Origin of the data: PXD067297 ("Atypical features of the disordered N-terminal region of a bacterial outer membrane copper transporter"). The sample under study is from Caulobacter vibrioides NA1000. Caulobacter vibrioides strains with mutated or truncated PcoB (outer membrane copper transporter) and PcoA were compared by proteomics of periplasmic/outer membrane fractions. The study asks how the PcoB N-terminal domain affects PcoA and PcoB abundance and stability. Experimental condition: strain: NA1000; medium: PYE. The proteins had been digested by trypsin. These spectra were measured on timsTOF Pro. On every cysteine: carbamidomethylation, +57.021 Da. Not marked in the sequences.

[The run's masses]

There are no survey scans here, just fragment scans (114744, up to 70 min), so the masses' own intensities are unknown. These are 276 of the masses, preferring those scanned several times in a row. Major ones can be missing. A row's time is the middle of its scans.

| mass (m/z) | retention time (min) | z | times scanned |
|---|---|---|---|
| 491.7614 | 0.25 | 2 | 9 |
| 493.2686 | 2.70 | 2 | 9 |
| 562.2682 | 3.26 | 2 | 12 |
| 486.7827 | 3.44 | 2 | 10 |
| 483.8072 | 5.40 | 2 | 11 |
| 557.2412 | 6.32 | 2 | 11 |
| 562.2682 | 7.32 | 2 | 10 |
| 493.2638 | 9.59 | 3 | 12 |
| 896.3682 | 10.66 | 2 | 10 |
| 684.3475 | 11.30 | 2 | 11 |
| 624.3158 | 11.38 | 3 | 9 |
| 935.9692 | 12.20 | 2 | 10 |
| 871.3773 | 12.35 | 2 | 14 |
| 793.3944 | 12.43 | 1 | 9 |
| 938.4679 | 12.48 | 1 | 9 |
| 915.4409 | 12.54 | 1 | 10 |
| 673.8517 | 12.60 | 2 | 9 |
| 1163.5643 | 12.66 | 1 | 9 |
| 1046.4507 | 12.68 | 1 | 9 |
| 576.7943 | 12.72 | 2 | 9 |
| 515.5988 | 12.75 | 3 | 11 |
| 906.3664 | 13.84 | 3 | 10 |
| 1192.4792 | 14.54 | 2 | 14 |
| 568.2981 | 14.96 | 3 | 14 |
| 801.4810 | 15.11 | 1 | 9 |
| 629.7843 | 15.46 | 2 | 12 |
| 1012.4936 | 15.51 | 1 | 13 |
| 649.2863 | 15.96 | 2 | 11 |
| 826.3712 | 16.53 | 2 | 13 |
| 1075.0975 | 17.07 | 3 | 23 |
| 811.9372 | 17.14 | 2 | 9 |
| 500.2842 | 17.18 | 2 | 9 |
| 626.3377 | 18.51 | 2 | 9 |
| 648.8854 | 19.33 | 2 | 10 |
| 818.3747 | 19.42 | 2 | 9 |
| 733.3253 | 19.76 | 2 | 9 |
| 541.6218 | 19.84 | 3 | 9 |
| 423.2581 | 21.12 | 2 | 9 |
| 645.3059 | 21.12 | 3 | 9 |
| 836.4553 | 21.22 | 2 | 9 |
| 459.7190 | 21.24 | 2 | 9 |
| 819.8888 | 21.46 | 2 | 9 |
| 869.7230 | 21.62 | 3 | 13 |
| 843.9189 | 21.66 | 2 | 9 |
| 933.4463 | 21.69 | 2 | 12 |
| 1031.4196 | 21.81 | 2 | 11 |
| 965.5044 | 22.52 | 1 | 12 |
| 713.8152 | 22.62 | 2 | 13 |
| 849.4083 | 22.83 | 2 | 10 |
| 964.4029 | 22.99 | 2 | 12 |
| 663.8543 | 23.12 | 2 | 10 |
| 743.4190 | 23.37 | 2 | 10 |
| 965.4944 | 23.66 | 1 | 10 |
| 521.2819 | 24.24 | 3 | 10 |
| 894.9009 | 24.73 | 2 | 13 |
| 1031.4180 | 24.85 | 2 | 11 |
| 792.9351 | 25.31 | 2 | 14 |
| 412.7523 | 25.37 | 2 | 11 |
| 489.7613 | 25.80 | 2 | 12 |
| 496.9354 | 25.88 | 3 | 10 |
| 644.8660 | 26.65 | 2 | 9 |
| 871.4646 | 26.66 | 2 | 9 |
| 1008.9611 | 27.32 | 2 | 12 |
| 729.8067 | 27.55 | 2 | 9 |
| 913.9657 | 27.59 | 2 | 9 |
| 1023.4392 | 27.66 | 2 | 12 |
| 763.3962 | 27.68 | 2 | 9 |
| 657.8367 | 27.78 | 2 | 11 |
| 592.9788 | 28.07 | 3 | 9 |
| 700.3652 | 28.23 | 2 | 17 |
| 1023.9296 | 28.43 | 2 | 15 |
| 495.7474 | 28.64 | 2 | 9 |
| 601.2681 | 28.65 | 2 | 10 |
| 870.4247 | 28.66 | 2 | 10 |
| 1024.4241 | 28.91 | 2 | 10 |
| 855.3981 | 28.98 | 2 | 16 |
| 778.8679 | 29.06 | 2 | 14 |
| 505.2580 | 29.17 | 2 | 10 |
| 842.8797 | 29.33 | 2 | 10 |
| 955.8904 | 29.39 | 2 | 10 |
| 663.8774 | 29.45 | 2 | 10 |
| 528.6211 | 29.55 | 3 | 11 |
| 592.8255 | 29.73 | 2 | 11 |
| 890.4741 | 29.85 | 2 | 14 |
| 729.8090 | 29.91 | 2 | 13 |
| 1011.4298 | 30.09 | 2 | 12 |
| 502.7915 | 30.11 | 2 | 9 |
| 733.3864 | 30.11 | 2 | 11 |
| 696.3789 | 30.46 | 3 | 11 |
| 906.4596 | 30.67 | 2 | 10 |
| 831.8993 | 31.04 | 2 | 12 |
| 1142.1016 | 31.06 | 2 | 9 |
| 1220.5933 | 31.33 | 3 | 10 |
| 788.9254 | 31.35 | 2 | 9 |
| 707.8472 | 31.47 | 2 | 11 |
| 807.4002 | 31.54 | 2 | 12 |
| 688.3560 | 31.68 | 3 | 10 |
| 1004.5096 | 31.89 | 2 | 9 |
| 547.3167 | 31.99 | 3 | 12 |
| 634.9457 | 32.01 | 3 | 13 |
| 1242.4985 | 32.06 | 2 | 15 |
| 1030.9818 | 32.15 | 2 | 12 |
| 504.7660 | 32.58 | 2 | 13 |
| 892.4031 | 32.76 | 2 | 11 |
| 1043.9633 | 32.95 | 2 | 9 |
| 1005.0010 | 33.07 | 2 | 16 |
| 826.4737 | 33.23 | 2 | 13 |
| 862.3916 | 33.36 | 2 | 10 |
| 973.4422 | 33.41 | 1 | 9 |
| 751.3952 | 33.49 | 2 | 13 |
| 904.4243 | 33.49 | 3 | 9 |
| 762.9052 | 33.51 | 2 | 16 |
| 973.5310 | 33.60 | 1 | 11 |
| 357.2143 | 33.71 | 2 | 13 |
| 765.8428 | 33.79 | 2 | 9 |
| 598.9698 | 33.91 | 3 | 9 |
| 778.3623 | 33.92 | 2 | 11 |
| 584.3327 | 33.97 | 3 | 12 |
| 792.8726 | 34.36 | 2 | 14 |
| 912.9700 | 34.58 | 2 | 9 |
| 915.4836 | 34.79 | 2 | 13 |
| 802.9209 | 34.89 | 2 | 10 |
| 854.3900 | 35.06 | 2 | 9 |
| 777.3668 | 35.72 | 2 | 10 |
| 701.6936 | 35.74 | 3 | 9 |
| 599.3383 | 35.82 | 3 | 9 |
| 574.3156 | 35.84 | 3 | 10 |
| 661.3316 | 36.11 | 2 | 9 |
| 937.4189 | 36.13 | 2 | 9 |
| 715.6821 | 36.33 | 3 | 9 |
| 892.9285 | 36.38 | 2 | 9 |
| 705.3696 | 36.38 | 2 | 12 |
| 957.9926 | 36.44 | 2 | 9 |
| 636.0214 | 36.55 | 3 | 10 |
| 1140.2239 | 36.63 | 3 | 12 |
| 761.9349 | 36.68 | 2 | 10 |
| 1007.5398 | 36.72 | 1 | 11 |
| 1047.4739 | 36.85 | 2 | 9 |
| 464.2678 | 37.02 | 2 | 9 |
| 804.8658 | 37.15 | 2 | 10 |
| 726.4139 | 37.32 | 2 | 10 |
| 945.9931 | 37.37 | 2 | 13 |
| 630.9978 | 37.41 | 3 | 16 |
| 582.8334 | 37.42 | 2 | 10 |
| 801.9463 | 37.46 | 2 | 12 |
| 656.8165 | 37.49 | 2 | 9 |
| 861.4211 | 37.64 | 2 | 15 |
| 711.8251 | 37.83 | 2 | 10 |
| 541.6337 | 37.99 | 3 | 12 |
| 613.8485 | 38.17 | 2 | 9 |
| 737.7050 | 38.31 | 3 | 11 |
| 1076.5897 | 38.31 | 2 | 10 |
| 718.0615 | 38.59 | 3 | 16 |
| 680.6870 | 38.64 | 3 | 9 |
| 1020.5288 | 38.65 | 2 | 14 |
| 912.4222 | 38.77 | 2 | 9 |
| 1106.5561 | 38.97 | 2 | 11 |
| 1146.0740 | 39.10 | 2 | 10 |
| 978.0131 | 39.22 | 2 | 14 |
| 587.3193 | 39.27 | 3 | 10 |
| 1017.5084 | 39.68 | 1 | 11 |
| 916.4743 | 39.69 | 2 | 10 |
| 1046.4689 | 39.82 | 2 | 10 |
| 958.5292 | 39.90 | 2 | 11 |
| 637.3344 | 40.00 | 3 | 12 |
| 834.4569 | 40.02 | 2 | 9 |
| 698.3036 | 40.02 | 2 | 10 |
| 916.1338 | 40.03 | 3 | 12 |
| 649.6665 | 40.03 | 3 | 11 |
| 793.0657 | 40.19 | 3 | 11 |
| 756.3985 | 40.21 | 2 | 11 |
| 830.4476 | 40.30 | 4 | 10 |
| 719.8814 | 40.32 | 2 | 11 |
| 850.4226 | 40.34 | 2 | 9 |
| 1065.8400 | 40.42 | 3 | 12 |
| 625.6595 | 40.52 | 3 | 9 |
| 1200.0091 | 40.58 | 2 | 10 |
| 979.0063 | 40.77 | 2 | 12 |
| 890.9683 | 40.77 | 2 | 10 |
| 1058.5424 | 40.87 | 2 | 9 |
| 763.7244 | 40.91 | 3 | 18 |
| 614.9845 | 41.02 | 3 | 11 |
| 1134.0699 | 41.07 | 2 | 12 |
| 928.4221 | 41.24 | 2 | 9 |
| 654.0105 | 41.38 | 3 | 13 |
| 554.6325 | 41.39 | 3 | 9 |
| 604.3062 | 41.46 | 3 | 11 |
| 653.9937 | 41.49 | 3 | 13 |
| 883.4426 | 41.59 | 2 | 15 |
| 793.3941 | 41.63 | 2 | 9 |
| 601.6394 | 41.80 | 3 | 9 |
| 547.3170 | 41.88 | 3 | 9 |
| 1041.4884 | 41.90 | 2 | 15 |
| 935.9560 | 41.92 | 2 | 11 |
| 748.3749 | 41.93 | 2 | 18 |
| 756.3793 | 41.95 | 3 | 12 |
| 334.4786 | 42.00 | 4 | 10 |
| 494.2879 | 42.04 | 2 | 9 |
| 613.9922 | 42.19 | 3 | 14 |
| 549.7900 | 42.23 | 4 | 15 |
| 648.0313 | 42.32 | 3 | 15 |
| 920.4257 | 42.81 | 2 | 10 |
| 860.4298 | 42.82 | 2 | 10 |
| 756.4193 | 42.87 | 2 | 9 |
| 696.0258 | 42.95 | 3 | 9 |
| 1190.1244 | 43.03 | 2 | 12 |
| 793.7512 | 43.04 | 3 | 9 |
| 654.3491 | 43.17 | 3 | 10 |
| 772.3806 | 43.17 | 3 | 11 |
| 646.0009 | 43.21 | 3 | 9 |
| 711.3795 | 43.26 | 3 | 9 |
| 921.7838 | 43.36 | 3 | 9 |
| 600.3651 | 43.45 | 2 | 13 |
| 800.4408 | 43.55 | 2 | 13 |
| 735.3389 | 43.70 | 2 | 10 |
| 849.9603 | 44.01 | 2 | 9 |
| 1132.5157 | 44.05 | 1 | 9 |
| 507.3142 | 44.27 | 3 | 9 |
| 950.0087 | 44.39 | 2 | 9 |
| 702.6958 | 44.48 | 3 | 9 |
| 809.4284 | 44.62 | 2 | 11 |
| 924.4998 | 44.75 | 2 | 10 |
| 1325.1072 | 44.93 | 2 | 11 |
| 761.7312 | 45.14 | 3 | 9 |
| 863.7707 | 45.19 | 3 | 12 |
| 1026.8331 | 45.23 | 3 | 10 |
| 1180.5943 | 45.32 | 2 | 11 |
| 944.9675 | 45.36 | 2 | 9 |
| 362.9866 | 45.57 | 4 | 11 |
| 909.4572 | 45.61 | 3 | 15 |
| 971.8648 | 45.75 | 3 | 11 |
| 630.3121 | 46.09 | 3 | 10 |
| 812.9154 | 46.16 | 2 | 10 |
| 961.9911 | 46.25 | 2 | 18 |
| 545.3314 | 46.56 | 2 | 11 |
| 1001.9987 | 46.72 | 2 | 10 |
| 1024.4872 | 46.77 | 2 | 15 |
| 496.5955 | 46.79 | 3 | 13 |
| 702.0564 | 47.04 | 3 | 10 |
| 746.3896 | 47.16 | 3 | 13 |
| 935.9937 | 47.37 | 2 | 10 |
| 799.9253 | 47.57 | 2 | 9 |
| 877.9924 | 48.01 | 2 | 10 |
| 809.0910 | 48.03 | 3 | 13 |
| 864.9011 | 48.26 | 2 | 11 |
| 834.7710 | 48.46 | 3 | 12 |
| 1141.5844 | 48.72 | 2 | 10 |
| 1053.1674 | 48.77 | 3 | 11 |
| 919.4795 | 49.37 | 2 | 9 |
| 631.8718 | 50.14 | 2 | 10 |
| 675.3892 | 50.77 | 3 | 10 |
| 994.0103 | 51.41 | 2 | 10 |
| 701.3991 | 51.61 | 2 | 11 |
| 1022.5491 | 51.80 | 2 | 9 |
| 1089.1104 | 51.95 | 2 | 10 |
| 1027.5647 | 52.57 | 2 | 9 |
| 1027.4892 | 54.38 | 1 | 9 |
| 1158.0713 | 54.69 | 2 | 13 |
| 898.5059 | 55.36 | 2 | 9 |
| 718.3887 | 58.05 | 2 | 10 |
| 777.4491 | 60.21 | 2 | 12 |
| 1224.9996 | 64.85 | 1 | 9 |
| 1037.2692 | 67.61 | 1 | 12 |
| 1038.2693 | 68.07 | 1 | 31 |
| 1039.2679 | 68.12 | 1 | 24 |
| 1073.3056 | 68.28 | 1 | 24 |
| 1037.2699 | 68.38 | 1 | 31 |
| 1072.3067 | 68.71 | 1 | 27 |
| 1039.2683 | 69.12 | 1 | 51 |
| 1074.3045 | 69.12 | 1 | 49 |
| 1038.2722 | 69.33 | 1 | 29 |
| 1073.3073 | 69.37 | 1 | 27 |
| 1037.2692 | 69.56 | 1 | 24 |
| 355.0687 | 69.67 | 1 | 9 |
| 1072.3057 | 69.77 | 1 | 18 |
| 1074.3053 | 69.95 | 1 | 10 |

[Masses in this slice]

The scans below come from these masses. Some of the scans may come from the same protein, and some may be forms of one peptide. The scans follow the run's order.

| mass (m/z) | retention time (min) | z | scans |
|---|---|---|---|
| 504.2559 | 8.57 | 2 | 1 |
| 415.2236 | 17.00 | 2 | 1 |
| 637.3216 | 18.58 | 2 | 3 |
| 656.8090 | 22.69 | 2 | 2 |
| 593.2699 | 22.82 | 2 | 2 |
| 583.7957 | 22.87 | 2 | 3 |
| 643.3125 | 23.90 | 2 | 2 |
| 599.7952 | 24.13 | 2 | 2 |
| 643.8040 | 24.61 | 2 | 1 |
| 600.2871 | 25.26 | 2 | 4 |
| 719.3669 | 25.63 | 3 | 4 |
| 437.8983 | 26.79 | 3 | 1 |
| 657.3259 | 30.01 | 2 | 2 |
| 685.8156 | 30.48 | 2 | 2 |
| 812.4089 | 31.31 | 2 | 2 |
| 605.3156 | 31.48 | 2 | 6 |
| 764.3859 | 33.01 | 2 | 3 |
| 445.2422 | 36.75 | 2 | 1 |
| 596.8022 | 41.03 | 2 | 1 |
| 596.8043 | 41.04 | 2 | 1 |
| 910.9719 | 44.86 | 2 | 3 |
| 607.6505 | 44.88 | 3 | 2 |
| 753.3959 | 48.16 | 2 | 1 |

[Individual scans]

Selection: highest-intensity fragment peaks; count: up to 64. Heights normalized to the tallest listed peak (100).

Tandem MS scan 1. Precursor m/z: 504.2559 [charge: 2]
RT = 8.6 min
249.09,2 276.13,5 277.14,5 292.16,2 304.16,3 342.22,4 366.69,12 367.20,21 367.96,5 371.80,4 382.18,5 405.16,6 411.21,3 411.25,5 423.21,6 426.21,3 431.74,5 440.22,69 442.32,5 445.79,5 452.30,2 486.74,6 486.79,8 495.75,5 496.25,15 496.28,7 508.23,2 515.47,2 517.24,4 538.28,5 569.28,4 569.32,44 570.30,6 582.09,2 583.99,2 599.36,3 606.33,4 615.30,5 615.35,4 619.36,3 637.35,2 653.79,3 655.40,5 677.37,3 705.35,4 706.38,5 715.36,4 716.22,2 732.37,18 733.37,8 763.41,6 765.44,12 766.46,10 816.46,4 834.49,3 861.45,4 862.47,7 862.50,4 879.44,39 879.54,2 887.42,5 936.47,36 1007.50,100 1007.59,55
Candidates, best first:
1. AGFYKHER (very high, 98%)
Protein: Arginine biosynthesis bifunctional protein ArgJ (argJ, Q9A3Y4)
Labelled peaks:
m/z 276.13: b3
m/z 304.16: y2
m/z 366.69: y5²⁺
m/z 423.21: y3-H2O
m/z 440.22: y6²⁺
m/z 495.75: prec-NH3²⁺
m/z 496.25: int GFYK
m/z 569.32: y4
m/z 715.36: y5-NH3
m/z 732.37: y5
m/z 861.45: y6-H2O
m/z 879.44: y6
m/z 936.47: y7
m/z 1007.50: prec

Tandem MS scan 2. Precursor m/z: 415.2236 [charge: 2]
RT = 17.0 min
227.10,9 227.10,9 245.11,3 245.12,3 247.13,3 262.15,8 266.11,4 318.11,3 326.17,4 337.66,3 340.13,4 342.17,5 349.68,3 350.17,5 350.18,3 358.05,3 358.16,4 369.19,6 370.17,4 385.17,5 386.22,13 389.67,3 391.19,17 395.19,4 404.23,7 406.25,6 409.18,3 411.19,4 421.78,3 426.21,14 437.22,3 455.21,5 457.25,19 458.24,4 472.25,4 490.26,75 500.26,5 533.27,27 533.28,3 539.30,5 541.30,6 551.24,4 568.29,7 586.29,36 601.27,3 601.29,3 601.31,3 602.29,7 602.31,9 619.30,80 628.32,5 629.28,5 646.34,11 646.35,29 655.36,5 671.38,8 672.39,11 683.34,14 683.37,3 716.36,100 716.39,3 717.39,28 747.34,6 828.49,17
Candidates, best first:
1. LPEVESR (very high, 99%)
Protein: Arginine biosynthesis bifunctional protein ArgJ (argJ, Q9A3Y4)
Labelled peaks:
m/z 227.10: int PE
m/z 245.12: y2-NH3
m/z 262.15: y2
m/z 349.68: y6-H2O²⁺
m/z 350.17: y6-NH3²⁺
m/z 358.16: int EVE
m/z 391.19: y3
m/z 455.21: int PEVE
m/z 472.25: y4-H2O
m/z 490.26: y4
m/z 568.29: b5
m/z 601.29: y5-H2O
m/z 619.30: y5
m/z 716.36: y6

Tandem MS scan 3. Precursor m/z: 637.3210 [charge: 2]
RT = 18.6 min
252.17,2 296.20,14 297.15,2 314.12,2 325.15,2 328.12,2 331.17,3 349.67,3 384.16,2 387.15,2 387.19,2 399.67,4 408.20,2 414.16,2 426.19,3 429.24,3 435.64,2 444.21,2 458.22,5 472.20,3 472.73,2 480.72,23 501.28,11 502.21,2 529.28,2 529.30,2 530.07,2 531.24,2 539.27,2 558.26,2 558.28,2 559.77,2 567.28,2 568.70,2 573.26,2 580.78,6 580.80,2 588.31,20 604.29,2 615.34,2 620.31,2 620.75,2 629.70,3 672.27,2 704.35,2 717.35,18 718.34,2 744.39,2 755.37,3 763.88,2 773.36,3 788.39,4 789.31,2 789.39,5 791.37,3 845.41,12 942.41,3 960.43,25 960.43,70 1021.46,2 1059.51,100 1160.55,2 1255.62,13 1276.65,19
Candidates, best first:
1. ITVN[Deamidated]GAESPASAR (very high, 99%)
Protein: Arginine biosynthesis bifunctional protein ArgJ (argJ, Q9A3Y4)
Labelled peaks:
m/z 296.20: b3-H2O
m/z 429.24: b4
m/z 472.20: y10-NH3²⁺
m/z 480.72: y10²⁺
m/z 501.28: y5
m/z 580.78: y12²⁺
m/z 588.31: y6
m/z 717.35: y7
m/z 773.36: b8
m/z 788.39: y8
m/z 845.41: y9
m/z 960.43: y10
m/z 1059.51: y11
m/z 1160.55: y12

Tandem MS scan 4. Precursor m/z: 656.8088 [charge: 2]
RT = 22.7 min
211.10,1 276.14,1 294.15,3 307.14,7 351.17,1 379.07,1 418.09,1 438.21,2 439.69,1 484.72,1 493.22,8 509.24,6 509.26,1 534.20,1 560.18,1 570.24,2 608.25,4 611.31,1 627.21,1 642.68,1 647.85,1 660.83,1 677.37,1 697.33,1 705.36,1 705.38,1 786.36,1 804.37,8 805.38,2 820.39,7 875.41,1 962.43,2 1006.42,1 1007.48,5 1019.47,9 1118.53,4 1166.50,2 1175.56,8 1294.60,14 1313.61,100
Candidates, best first:
1. HGVGSAPVDWCK (very high, 99%)
Protein: Arginine biosynthesis bifunctional protein ArgJ (argJ, Q9A3Y4)
Labelled peaks:
m/z 276.14: b3-H2O
m/z 294.15: b3
m/z 351.17: b4
m/z 438.21: b5
m/z 493.22: y3
m/z 509.24: b6
m/z 608.25: y4
m/z 677.37: a8
m/z 705.36: b8
m/z 786.36: y6-H2O
m/z 804.37: y6
m/z 820.39: b9
m/z 875.41: y7
m/z 962.43: y8
m/z 1019.47: y9
m/z 1118.53: y10
m/z 1166.50: b11
m/z 1175.56: y11

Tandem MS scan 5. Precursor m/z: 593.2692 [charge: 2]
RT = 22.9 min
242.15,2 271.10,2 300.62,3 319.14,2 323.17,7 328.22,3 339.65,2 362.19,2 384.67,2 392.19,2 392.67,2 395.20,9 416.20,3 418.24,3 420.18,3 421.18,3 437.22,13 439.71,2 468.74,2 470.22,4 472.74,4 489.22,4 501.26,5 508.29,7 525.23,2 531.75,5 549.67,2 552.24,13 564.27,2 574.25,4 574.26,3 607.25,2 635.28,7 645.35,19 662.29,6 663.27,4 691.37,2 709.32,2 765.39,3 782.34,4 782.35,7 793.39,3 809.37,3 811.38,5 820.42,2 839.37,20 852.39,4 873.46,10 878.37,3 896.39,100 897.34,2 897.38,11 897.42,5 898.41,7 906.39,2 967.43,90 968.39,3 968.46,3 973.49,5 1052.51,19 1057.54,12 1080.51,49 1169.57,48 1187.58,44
Candidates, best first: not identified

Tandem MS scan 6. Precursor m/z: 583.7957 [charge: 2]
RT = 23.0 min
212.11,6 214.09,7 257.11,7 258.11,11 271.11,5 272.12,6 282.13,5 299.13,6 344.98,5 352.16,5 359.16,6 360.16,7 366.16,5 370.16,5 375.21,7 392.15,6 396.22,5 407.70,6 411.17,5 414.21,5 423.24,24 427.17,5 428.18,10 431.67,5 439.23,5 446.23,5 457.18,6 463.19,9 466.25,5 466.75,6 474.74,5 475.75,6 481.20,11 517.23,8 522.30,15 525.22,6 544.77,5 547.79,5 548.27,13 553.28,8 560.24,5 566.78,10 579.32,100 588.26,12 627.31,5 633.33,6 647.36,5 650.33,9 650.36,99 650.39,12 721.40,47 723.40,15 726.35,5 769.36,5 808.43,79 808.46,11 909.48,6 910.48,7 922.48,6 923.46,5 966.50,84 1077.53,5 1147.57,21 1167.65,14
Candidates, best first:
1. AEGTSAAGVFTR (very high, 99%)
Protein: Arginine biosynthesis bifunctional protein ArgJ (argJ, Q9A3Y4)
Labelled peaks:
m/z 258.11: b3
m/z 359.16: b4
m/z 423.24: y3
m/z 428.18: b5-H2O
m/z 446.23: y9-H2O²⁺
m/z 517.23: b6
m/z 522.30: y4
m/z 548.27: y11²⁺
m/z 579.32: y5
m/z 588.26: b7
m/z 633.33: y6-NH3
m/z 650.36: y6
m/z 721.40: y7
m/z 726.35: b9-H2O
m/z 808.43: y8
m/z 909.48: y9
m/z 966.50: y10
m/z 1077.53: y11-H2O

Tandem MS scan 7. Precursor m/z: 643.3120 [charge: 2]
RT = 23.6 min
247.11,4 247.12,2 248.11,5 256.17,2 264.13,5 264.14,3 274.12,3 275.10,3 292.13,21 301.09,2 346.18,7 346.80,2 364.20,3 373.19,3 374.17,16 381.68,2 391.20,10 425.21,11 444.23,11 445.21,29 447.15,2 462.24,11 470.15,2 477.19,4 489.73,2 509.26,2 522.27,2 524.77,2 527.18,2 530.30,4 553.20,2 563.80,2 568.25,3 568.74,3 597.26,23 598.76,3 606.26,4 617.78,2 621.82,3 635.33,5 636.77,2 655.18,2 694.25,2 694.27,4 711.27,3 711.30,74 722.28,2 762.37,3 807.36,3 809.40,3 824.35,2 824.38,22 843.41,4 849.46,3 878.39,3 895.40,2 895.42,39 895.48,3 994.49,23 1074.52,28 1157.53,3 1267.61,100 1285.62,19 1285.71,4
Candidates, best first:
1. QYVAINGDYRS (very high, 99%)
Protein: Arginine biosynthesis bifunctional protein ArgJ (argJ, Q9A3Y4)
Labelled peaks:
m/z 264.13: a2
m/z 274.12: b2-H2O
m/z 275.10: b2-NH3
m/z 292.13: b2
m/z 373.19: b3-H2O
m/z 374.17: b3-NH3
m/z 391.20: b3
m/z 425.21: y3
m/z 444.23: b4-H2O
m/z 445.21: b4-NH3
m/z 462.24: b4
m/z 597.26: y5
m/z 694.27: y6-NH3
m/z 711.30: y6
m/z 807.36: y7-NH3
m/z 824.38: y7
m/z 843.41: b8-H2O
m/z 878.39: y8-NH3
m/z 895.42: y8
m/z 994.49: y9
m/z 1285.62: prec

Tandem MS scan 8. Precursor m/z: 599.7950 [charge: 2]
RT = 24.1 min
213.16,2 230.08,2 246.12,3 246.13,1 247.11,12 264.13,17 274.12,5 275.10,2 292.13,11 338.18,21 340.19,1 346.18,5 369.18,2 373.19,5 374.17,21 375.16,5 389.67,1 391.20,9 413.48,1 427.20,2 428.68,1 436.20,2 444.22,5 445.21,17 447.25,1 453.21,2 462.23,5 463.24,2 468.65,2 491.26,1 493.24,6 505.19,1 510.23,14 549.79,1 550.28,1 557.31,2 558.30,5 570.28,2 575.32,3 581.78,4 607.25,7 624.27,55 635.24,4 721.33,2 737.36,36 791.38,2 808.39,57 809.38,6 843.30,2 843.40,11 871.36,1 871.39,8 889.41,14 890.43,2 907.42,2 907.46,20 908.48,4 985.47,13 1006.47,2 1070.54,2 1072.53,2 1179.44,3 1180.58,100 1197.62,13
Compared with scan 7, this peptide measures about 87.03 Da lighter. Recurring here: scan 7's b2, b3 and b4. Moved by the same mass: scan 7's y3 to 338.18 (y2 here), y5 to 510.23 (y4 here), y6 to 624.27 (y5 here), y7 to 737.36 (y6 here), y8 to 808.39 (y7 here).
Candidates, best first:
1. QYVAINGDYR (very high, 99%)
Protein: Arginine biosynthesis bifunctional protein ArgJ (argJ, Q9A3Y4)
Labelled peaks:
m/z 264.13: a2
m/z 274.12: b2-H2O
m/z 275.10: b2-NH3
m/z 292.13: b2
m/z 338.18: y2
m/z 369.18: y6²⁺
m/z 373.19: b3-H2O
m/z 374.17: b3-NH3
m/z 391.20: b3
m/z 444.22: b4-H2O
m/z 445.21: b4-NH3
m/z 453.21: y3
m/z 462.23: b4
m/z 510.23: y4
m/z 557.31: b5-H2O
m/z 575.32: b5
m/z 607.25: y5-NH3
m/z 624.27: y5
m/z 737.36: y6
m/z 808.39: y7
m/z 843.40: b8-H2O
m/z 890.43: y8-NH3
m/z 907.46: y8
m/z 1006.47: b9-H2O
m/z 1070.54: y9

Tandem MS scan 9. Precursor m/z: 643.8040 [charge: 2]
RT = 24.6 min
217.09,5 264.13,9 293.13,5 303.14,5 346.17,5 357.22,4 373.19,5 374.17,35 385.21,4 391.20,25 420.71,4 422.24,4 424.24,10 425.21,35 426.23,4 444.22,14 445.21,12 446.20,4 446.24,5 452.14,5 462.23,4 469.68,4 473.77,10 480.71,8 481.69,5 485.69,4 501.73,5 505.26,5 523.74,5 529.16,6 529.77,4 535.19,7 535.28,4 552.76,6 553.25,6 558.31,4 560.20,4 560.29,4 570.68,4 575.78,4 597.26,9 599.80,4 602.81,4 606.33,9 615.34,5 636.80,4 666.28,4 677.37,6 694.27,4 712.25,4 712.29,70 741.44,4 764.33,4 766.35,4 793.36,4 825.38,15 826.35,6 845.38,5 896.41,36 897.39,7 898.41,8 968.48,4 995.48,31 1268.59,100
Compared with scan 7, the neutral mass is about 0.98 Da heavier. The peaks in common include that scan's b3, b4, y3 and y5. Shifted by that mass: that scan's y6 to 712.29, y7 to 825.38, y8 to 896.41, y9 to 995.48.
Candidates, best first:
1. QYVAIN[Deamidated]GDYRS (very high, 99%)
Protein: Arginine biosynthesis bifunctional protein ArgJ (argJ, Q9A3Y4)
Labelled peaks:
m/z 264.13: a2
m/z 373.19: b3-H2O
m/z 374.17: b3-NH3
m/z 391.20: b3
m/z 425.21: y3
m/z 444.22: b4-H2O
m/z 445.21: b4-NH3
m/z 462.23: b4
m/z 597.26: y5
m/z 712.29: y6
m/z 825.38: y7
m/z 896.41: y8
m/z 995.48: y9

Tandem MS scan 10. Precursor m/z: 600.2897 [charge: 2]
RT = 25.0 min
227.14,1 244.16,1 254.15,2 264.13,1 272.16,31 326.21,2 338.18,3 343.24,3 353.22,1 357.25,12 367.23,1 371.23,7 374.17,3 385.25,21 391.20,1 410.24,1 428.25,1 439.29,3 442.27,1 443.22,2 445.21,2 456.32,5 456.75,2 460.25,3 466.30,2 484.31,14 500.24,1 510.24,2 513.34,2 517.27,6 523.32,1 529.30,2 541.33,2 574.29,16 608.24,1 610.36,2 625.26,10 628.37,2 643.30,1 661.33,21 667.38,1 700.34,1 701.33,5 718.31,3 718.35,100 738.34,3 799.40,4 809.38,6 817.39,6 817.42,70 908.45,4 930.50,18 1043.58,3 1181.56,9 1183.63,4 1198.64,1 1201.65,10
Relative to scan 8, this peptide measures about 0.99 Da heavier. Shared peaks include scan 8's b3 and y2. Moved by the same mass: scan 8's y5 to 625.26, y6 to 738.34, y7 to 809.38, y8 to 908.45.
Candidates, best first:
1. QYVAIN[Deamidated]GDYR (high, 90%)
Protein: Arginine biosynthesis bifunctional protein ArgJ (argJ, Q9A3Y4)
Labelled peaks:
m/z 264.13: a2
m/z 338.18: y2
m/z 374.17: b3-NH3
m/z 391.20: b3
m/z 445.21: b4-NH3
m/z 625.26: y5
m/z 738.34: y6
m/z 809.38: y7
m/z 908.45: y8

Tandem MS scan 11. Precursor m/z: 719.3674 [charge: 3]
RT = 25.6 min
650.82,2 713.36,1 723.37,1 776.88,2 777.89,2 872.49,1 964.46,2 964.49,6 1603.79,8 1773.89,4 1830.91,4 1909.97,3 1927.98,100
Candidates, best first:
1. VEPGGLGTFPAEEPKKDDAAK (high, 90%)
Protein: Membrane alanine aminopeptidase (CCNA_01202, A0A0H3C5Y0)
Labelled peaks:
m/z 713.36: prec-H2O³⁺
m/z 723.37: y13²⁺
m/z 872.49: y8
m/z 964.49: y19²⁺
m/z 1603.79: y15
m/z 1773.89: y17
m/z 1830.91: y18
m/z 1909.97: y19-H2O
m/z 1927.98: y19

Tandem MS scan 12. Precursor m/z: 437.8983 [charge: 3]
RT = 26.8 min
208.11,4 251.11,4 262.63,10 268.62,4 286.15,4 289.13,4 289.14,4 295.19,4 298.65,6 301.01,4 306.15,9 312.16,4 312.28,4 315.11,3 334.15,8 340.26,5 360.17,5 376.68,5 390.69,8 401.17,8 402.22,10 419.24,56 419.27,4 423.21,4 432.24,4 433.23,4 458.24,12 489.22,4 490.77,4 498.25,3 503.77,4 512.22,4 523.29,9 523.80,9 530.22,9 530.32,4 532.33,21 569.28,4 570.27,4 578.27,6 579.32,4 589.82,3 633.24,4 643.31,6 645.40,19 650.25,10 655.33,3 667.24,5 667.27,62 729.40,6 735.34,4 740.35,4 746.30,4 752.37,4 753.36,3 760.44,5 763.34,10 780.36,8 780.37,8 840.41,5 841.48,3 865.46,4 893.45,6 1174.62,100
Candidates, best first:
1. HEREDLLLMR (very high, 99%)
Protein: Arginine biosynthesis bifunctional protein ArgJ (argJ, Q9A3Y4)
Labelled peaks:
m/z 289.13: y2-NH3
m/z 306.15: y2
m/z 340.26: int LLL
m/z 390.69: b6²⁺
m/z 401.17: int RED
m/z 402.22: y3-NH3
m/z 419.24: y3
m/z 423.21: b3
m/z 503.77: b8²⁺
m/z 523.29: y8²⁺
m/z 530.22: int ERED
m/z 532.33: y4
m/z 569.28: b9²⁺
m/z 645.40: y5
m/z 650.25: b5-NH3
m/z 667.27: b5
m/z 752.37: a6
m/z 760.44: y6
m/z 763.34: b6-NH3
m/z 780.36: b6
m/z 893.45: b7
m/z 1174.62: y9

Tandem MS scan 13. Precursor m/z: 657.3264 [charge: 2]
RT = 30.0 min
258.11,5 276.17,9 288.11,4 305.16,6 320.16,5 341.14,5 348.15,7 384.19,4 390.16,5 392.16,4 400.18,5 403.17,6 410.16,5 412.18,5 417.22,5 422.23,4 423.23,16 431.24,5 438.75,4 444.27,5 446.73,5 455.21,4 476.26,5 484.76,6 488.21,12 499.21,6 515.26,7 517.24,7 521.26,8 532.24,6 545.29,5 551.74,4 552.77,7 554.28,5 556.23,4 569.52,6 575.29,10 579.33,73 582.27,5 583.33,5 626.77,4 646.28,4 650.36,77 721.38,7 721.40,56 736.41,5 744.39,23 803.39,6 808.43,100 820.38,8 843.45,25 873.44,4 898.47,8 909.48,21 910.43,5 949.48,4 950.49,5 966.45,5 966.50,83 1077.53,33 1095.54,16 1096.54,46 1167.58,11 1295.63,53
Relative to scan 6, the neutral mass is about 147.06 Da heavier. The peaks in common include scan 6's y3, y5, y6, y7, y8, y9 and y10.
Candidates, best first:
1. FAEGTSAAGVFTR (very high, 99%)
Protein: Arginine biosynthesis bifunctional protein ArgJ (argJ, Q9A3Y4)
Labelled peaks:
m/z 258.11: int AEG
m/z 276.17: y2
m/z 320.16: a3
m/z 348.15: b3
m/z 423.23: y3
m/z 446.73: y9-NH3²⁺
m/z 488.21: b5-H2O
m/z 575.29: y12-NH3²⁺
m/z 579.33: y5
m/z 646.28: b7-H2O
m/z 650.36: y6
m/z 721.40: y7
m/z 808.43: y8
m/z 909.48: y9
m/z 949.48: y10-NH3
m/z 966.50: y10
m/z 1077.53: y11-H2O
m/z 1095.54: y11

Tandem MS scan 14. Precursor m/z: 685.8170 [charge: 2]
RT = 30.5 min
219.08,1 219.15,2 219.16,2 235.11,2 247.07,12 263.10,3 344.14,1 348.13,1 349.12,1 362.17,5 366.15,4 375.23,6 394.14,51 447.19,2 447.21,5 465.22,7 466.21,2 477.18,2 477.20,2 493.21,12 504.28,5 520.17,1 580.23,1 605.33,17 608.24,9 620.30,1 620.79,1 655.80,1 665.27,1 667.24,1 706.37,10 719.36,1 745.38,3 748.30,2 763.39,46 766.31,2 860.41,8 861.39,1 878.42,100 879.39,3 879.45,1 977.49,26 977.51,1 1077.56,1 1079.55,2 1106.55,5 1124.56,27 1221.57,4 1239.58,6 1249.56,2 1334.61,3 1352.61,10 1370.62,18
Candidates, best first:
1. MDFVDGTTETVR (very high, 99%)
Protein: Membrane alanine aminopeptidase (CCNA_01202, A0A0H3C5Y0)
Labelled peaks:
m/z 219.08: a2
m/z 235.11: int DF-CO
m/z 247.07: b2
m/z 263.10: int DF
m/z 366.15: a3
m/z 375.23: y3
m/z 394.14: b3
m/z 465.22: a4
m/z 477.20: int DFVD
m/z 493.21: b4
m/z 504.28: y4
m/z 605.33: y5
m/z 608.24: b5
m/z 620.30: y11²⁺
m/z 665.27: b6
m/z 706.37: y6
m/z 745.38: y7-H2O
m/z 748.30: b7-H2O
m/z 763.39: y7
m/z 766.31: b7
m/z 860.41: y8-H2O
m/z 861.39: y8-NH3
m/z 878.42: y8
m/z 977.49: y9
m/z 1106.55: y10-H2O
m/z 1124.56: y10
m/z 1221.57: y11-H2O
m/z 1239.58: y11
m/z 1370.62: prec

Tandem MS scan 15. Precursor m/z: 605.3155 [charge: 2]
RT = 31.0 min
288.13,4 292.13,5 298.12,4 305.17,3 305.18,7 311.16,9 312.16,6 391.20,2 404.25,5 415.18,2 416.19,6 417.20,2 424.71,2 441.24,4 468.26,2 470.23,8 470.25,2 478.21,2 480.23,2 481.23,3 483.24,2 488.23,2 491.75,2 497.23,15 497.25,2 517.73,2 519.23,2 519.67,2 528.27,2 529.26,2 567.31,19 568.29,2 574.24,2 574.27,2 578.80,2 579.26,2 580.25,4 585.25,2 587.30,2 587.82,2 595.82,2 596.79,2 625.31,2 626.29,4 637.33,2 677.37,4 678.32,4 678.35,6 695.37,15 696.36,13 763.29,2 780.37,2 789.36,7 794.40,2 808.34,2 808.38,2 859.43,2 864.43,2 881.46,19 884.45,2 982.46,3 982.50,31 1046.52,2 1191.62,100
Candidates, best first:
1. QVTWQYVTGK (very high, 99%)
Protein: Membrane alanine aminopeptidase (CCNA_01202, A0A0H3C5Y0)
Labelled peaks:
m/z 305.18: y3
m/z 312.16: b3-NH3
m/z 391.20: int QYV
m/z 404.25: y4
m/z 441.24: y7²⁺
m/z 478.21: int WQY
m/z 483.24: y8-NH3²⁺
m/z 491.75: y8²⁺
m/z 497.25: b4-H2O
m/z 567.31: y5
m/z 625.31: b5-H2O
m/z 626.29: b5-NH3
m/z 677.37: y6-H2O
m/z 678.35: y6-NH3
m/z 695.37: y6
m/z 789.36: b6-NH3
m/z 864.43: y7-NH3
m/z 881.46: y7
m/z 982.50: y8

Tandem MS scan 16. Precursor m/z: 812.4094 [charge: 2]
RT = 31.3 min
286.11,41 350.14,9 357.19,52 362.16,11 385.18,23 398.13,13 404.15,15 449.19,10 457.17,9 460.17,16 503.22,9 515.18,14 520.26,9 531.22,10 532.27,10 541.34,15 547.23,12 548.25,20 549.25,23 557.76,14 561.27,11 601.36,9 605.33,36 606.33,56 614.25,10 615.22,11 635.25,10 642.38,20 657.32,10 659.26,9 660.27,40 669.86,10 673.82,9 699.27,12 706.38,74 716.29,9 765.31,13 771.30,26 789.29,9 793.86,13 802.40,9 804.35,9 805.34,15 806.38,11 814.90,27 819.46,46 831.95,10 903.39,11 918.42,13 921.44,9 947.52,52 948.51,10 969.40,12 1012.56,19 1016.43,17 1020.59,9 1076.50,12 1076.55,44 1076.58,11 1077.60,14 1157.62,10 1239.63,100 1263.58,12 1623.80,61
Candidates, best first:
1. GNNVYEGAITPM[Oxidation]TLK (very high, 99%)
Protein: Membrane alanine aminopeptidase (CCNA_01202, A0A0H3C5Y0)
Labelled peaks:
m/z 286.11: b3
m/z 357.19: a4
m/z 385.18: b4
m/z 531.22: b5-NH3
m/z 541.34: y5-CH4SO
m/z 548.25: b5
m/z 605.33: y5
m/z 642.38: y6-CH4SO
m/z 660.27: b6-NH3
m/z 669.86: y12²⁺
m/z 706.38: y6
m/z 716.29: b7-H2O
m/z 805.34: b8
m/z 819.46: y7
m/z 918.42: b9
m/z 947.52: y9
m/z 1012.56: y10-CH4SO
m/z 1076.55: y10
m/z 1239.63: y11
m/z 1263.58: b12
m/z 1623.80: prec

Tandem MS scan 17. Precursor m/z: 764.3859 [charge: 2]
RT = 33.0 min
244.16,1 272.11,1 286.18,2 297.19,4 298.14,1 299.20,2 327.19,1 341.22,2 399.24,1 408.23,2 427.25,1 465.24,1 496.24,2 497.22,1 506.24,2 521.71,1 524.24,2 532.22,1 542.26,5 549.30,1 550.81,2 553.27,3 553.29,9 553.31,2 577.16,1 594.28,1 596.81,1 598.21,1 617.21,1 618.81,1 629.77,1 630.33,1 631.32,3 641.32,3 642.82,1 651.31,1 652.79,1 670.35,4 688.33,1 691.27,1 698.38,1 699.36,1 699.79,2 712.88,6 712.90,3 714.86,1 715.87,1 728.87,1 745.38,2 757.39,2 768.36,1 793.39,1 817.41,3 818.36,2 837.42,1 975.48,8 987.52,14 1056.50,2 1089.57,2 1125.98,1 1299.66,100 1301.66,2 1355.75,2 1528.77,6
Compared with scan 11, this peptide measures about 628.32 Da lighter. Moved by the same mass: scan 11's y8 to 244.16 (y2 here), y15 to 975.48 (y9 here), y19 to 1299.66 (y13 here).
Candidates, best first:
1. VEPGGLGTFPAEEPK (high, 90%)
Protein: Membrane alanine aminopeptidase (CCNA_01202, A0A0H3C5Y0)
Labelled peaks:
m/z 244.16: y2
m/z 524.24: int PAEEP
m/z 641.32: y13-H2O²⁺
m/z 670.35: y6
m/z 714.86: y14²⁺
m/z 817.41: y7
m/z 975.48: y9
m/z 1299.66: y13

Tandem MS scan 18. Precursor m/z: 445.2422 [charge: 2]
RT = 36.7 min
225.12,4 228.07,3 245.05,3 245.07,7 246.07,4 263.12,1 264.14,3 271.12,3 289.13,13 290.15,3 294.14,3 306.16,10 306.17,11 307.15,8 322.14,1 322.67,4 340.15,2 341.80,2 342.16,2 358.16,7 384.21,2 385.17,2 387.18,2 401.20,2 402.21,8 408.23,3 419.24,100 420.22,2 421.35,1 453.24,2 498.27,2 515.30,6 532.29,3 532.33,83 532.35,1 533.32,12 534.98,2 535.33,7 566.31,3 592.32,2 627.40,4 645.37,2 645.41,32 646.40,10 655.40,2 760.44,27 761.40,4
Compared with scan 12, the neutral mass is about 422.20 Da lighter. Shared peaks include that scan's y2, y3, y4, y5 and y6. Shifted by that mass: scan 12's b5 to 245.07 (b2 here).
Candidates, best first:
1. EDLLLMR (very high, 99%)
Protein: Arginine biosynthesis bifunctional protein ArgJ (argJ, Q9A3Y4)
Labelled peaks:
m/z 245.07: b2
m/z 289.13: y2-NH3
m/z 306.16: y2
m/z 340.15: b3-H2O
m/z 358.16: b3
m/z 402.21: y3-NH3
m/z 419.24: y3
m/z 453.24: b4-H2O
m/z 515.30: y4-NH3
m/z 532.33: y4
m/z 566.31: b5-H2O
m/z 645.41: y5
m/z 760.44: y6

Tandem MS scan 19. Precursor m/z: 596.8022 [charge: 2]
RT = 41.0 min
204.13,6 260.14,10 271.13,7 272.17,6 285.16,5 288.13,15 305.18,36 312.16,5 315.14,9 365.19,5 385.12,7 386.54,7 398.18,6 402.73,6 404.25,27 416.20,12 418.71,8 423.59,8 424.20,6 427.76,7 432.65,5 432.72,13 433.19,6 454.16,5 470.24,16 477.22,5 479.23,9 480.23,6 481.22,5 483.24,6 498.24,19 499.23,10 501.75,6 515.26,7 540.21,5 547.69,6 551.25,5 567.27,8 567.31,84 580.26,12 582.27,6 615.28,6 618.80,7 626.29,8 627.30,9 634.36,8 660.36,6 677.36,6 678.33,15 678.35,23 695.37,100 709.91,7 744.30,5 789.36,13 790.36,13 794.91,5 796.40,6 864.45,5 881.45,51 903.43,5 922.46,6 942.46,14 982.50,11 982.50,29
Relative to scan 15, the neutral mass is about 17.03 Da lighter. Recurring here: that scan's y3, y4, y5, y6, y7 and y8.
Candidates, best first:
1. [Gln->pyro-Glu]-QVTWQYVTGK (very high, 99%)
Protein: Membrane alanine aminopeptidase (CCNA_01202, A0A0H3C5Y0)
Labelled peaks:
m/z 260.14: int TW-CO
m/z 288.13: int TW
m/z 305.18: y3
m/z 312.16: b3
m/z 404.25: y4
m/z 432.72: y7-NH3²⁺
m/z 470.24: a4
m/z 480.23: b4-H2O
m/z 483.24: y8-NH3²⁺
m/z 498.24: b4
m/z 515.26: int VTWQ
m/z 567.31: y5
m/z 626.29: b5
m/z 677.36: y6-H2O
m/z 678.35: y6-NH3
m/z 695.37: y6
m/z 789.36: b6
m/z 881.45: y7
m/z 982.50: y8

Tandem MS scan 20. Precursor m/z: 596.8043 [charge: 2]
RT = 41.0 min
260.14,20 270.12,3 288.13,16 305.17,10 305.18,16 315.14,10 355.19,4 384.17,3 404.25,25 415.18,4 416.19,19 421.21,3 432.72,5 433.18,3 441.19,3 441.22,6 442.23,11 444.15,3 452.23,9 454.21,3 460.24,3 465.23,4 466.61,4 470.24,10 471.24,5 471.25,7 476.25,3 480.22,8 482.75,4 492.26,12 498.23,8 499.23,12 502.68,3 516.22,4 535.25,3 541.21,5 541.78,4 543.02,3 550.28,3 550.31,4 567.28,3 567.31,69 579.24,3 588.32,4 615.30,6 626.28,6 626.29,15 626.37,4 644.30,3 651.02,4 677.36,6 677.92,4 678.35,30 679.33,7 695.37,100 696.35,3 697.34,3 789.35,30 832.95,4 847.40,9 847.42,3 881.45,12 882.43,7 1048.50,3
Same precursor as scan 19 and at about the same time. Shared peaks include that scan's b4, b5, b6, y3, y4, y5, y6 and y7.
Candidates, best first:
1. [Gln->pyro-Glu]-QVTWQYVTGK (very high, 99%)
Protein: Membrane alanine aminopeptidase (CCNA_01202, A0A0H3C5Y0)
Labelled peaks:
m/z 260.14: int TW-CO
m/z 270.12: int TW-H2O
m/z 288.13: int TW
m/z 305.18: y3
m/z 315.14: int WQ
m/z 404.25: y4
m/z 416.19: int TWQ
m/z 421.21: int YVTG
m/z 432.72: y7-NH3²⁺
m/z 441.22: y7²⁺
m/z 470.24: a4
m/z 480.22: b4-H2O
m/z 482.75: y8-H2O²⁺
m/z 498.23: b4
m/z 550.28: y5-NH3
m/z 567.31: y5
m/z 626.29: b5
m/z 677.36: y6-H2O
m/z 678.35: y6-NH3
m/z 695.37: y6
m/z 789.35: b6
m/z 881.45: y7

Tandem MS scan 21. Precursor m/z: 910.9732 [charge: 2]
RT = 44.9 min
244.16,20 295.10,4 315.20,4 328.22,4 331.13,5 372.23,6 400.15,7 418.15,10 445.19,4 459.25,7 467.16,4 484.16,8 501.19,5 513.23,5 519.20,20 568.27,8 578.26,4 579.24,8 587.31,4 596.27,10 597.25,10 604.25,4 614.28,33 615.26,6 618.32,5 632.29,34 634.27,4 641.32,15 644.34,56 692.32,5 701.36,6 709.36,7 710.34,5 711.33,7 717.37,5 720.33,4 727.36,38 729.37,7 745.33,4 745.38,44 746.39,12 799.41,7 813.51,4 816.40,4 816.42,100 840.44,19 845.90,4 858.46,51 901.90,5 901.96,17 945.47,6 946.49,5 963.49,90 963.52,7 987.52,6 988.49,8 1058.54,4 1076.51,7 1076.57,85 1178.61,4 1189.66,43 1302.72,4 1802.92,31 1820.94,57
Candidates, best first:
1. STNDTLLLFATGQSGAPK (very high, 99%)
Protein: Arginine biosynthesis bifunctional protein ArgJ (argJ, Q9A3Y4)
Labelled peaks:
m/z 244.16: y2
m/z 315.20: y3
m/z 328.22: int TLL
m/z 331.13: int TND
m/z 372.23: y4
m/z 400.15: b4-H2O
m/z 418.15: b4
m/z 459.25: y5
m/z 501.19: b5-H2O
m/z 519.20: b5
m/z 587.31: y6
m/z 614.28: b6-H2O
m/z 615.26: b6-NH3
m/z 632.29: b6
m/z 644.34: y7
m/z 717.37: a7
m/z 727.36: b7-H2O
m/z 745.38: b7
m/z 799.41: y9-NH3
m/z 816.42: y9
m/z 840.44: b8-H2O
m/z 858.46: b8
m/z 901.96: prec-H2O²⁺
m/z 945.47: y10-H2O
m/z 963.49: y10
m/z 987.52: b9-H2O
m/z 988.49: b9-NH3
m/z 1058.54: b10-H2O
m/z 1076.57: b10
m/z 1189.66: y12
m/z 1820.94: prec

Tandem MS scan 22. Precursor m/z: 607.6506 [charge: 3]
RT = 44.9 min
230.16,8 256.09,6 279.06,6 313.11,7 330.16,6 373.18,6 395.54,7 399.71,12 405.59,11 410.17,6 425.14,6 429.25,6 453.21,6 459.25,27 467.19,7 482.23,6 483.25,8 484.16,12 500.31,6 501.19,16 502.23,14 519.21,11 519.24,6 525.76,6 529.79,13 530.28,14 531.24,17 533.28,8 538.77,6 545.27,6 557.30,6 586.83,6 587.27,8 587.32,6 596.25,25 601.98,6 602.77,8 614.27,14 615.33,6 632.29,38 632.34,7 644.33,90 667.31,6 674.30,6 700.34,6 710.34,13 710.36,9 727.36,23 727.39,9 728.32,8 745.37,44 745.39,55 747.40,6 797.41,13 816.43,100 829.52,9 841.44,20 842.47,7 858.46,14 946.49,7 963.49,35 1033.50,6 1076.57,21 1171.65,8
The same neutral mass as scan 21, in a different charge state and at about the same time. The peaks in common include scan 21's b7, b8, b10, y5, y6, y7, y9 and y10.
Candidates, best first:
1. STNDTLLLFATGQSGAPK (very high, 99%)
Protein: Arginine biosynthesis bifunctional protein ArgJ (argJ, Q9A3Y4)
Labelled peaks:
m/z 330.16: int DTL
m/z 399.71: y9-H2O²⁺
m/z 459.25: y5
m/z 501.19: b5-H2O
m/z 519.21: b5
m/z 529.79: y11-H2O²⁺
m/z 530.28: y11-NH3²⁺
m/z 586.83: y12-NH3²⁺
m/z 587.32: y6
m/z 601.98: prec-NH3³⁺
m/z 614.27: b6-H2O
m/z 632.29: b6
m/z 644.33: y7
m/z 727.36: b7-H2O
m/z 727.39: y8-H2O
m/z 745.37: b7
m/z 745.39: y8
m/z 816.43: y9
m/z 841.44: b8-NH3
m/z 858.46: b8
m/z 963.49: y10
m/z 1076.57: b10
m/z 1171.65: y12-H2O

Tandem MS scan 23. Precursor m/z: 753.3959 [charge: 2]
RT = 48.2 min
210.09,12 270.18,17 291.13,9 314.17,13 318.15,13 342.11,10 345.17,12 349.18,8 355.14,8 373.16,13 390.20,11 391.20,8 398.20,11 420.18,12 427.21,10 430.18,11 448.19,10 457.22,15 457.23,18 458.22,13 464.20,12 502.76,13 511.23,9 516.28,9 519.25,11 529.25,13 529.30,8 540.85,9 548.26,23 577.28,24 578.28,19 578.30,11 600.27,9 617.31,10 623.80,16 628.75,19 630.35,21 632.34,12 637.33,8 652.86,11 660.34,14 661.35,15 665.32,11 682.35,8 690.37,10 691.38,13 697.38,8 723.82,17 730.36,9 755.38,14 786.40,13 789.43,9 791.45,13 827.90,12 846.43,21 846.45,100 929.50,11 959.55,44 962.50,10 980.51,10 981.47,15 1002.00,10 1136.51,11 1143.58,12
Candidates, best first:
1. MASTGVIGVILDDSK (very high, 99%)
Protein: Arginine biosynthesis bifunctional protein ArgJ (argJ, Q9A3Y4)
Labelled peaks:
m/z 270.18: int GVI
m/z 349.18: y3
m/z 373.16: b4-H2O
m/z 430.18: b5-H2O
m/z 448.19: b5
m/z 457.23: int ILDD
m/z 464.20: y4
m/z 529.25: b6-H2O
m/z 577.28: y5
m/z 660.34: b7
m/z 690.37: y6
m/z 789.43: y7
m/z 846.45: y8
m/z 929.50: b10
m/z 959.55: y9

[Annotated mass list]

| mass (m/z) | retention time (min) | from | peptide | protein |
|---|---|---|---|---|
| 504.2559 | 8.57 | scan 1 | AGFYKHER | argJ |
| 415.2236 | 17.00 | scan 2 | LPEVESR | argJ |
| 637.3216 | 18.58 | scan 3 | ITVN[Deamidated]GAESPASAR | argJ |
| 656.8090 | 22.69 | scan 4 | HGVGSAPVDWCK | argJ |
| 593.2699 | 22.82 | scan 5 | not assigned | - |
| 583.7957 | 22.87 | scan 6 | AEGTSAAGVFTR | argJ |
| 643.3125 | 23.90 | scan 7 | QYVAINGDYRS | argJ |
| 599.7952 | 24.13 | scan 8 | QYVAINGDYR | argJ |
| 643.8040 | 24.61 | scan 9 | QYVAIN[Deamidated]GDYRS | argJ |
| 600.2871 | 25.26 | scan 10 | QYVAIN[Deamidated]GDYR | argJ |
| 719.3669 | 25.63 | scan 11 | VEPGGLGTFPAEEPKKDDAAK | Membrane alanine aminopeptidase (A0A0H3C5Y0) |
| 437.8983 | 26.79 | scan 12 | HEREDLLLMR | argJ |
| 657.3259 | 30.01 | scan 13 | FAEGTSAAGVFTR | argJ |
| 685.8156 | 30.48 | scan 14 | MDFVDGTTETVR | Membrane alanine aminopeptidase (A0A0H3C5Y0) |
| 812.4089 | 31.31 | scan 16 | GNNVYEGAITPM[Oxidation]TLK | Membrane alanine aminopeptidase (A0A0H3C5Y0) |
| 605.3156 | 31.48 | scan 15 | QVTWQYVTGK | Membrane alanine aminopeptidase (A0A0H3C5Y0) |
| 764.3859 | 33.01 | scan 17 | VEPGGLGTFPAEEPK | Membrane alanine aminopeptidase (A0A0H3C5Y0) |
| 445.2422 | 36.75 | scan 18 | EDLLLMR | argJ |
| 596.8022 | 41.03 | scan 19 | [Gln->pyro-Glu]-QVTWQYVTGK | Membrane alanine aminopeptidase (A0A0H3C5Y0) |
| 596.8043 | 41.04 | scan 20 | [Gln->pyro-Glu]-QVTWQYVTGK | Membrane alanine aminopeptidase (A0A0H3C5Y0) |
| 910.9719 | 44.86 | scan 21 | STNDTLLLFATGQSGAPK | argJ |
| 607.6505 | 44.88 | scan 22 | STNDTLLLFATGQSGAPK | argJ |
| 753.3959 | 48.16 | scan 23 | MASTGVIGVILDDSK | argJ |

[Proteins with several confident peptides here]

- Scans 1, 2, 3, 4, 6, 7, 8, 9, 10, 12, 13, 18, 21, 22 and 23: 12 peptides of Arginine biosynthesis bifunctional protein ArgJ (argJ, Q9A3Y4). These scans cover residues 19-58, 111-125, 130-136, 226-243, 283-295 and 393-403 of its 403 residues.
- Scans 11, 14, 15, 16, 17, 19 and 20: 5 peptides of Membrane alanine aminopeptidase (CCNA_01202, A0A0H3C5Y0). These scans cover residues 704-715, 727-736, 755-769 and 787-807 of its 807 residues.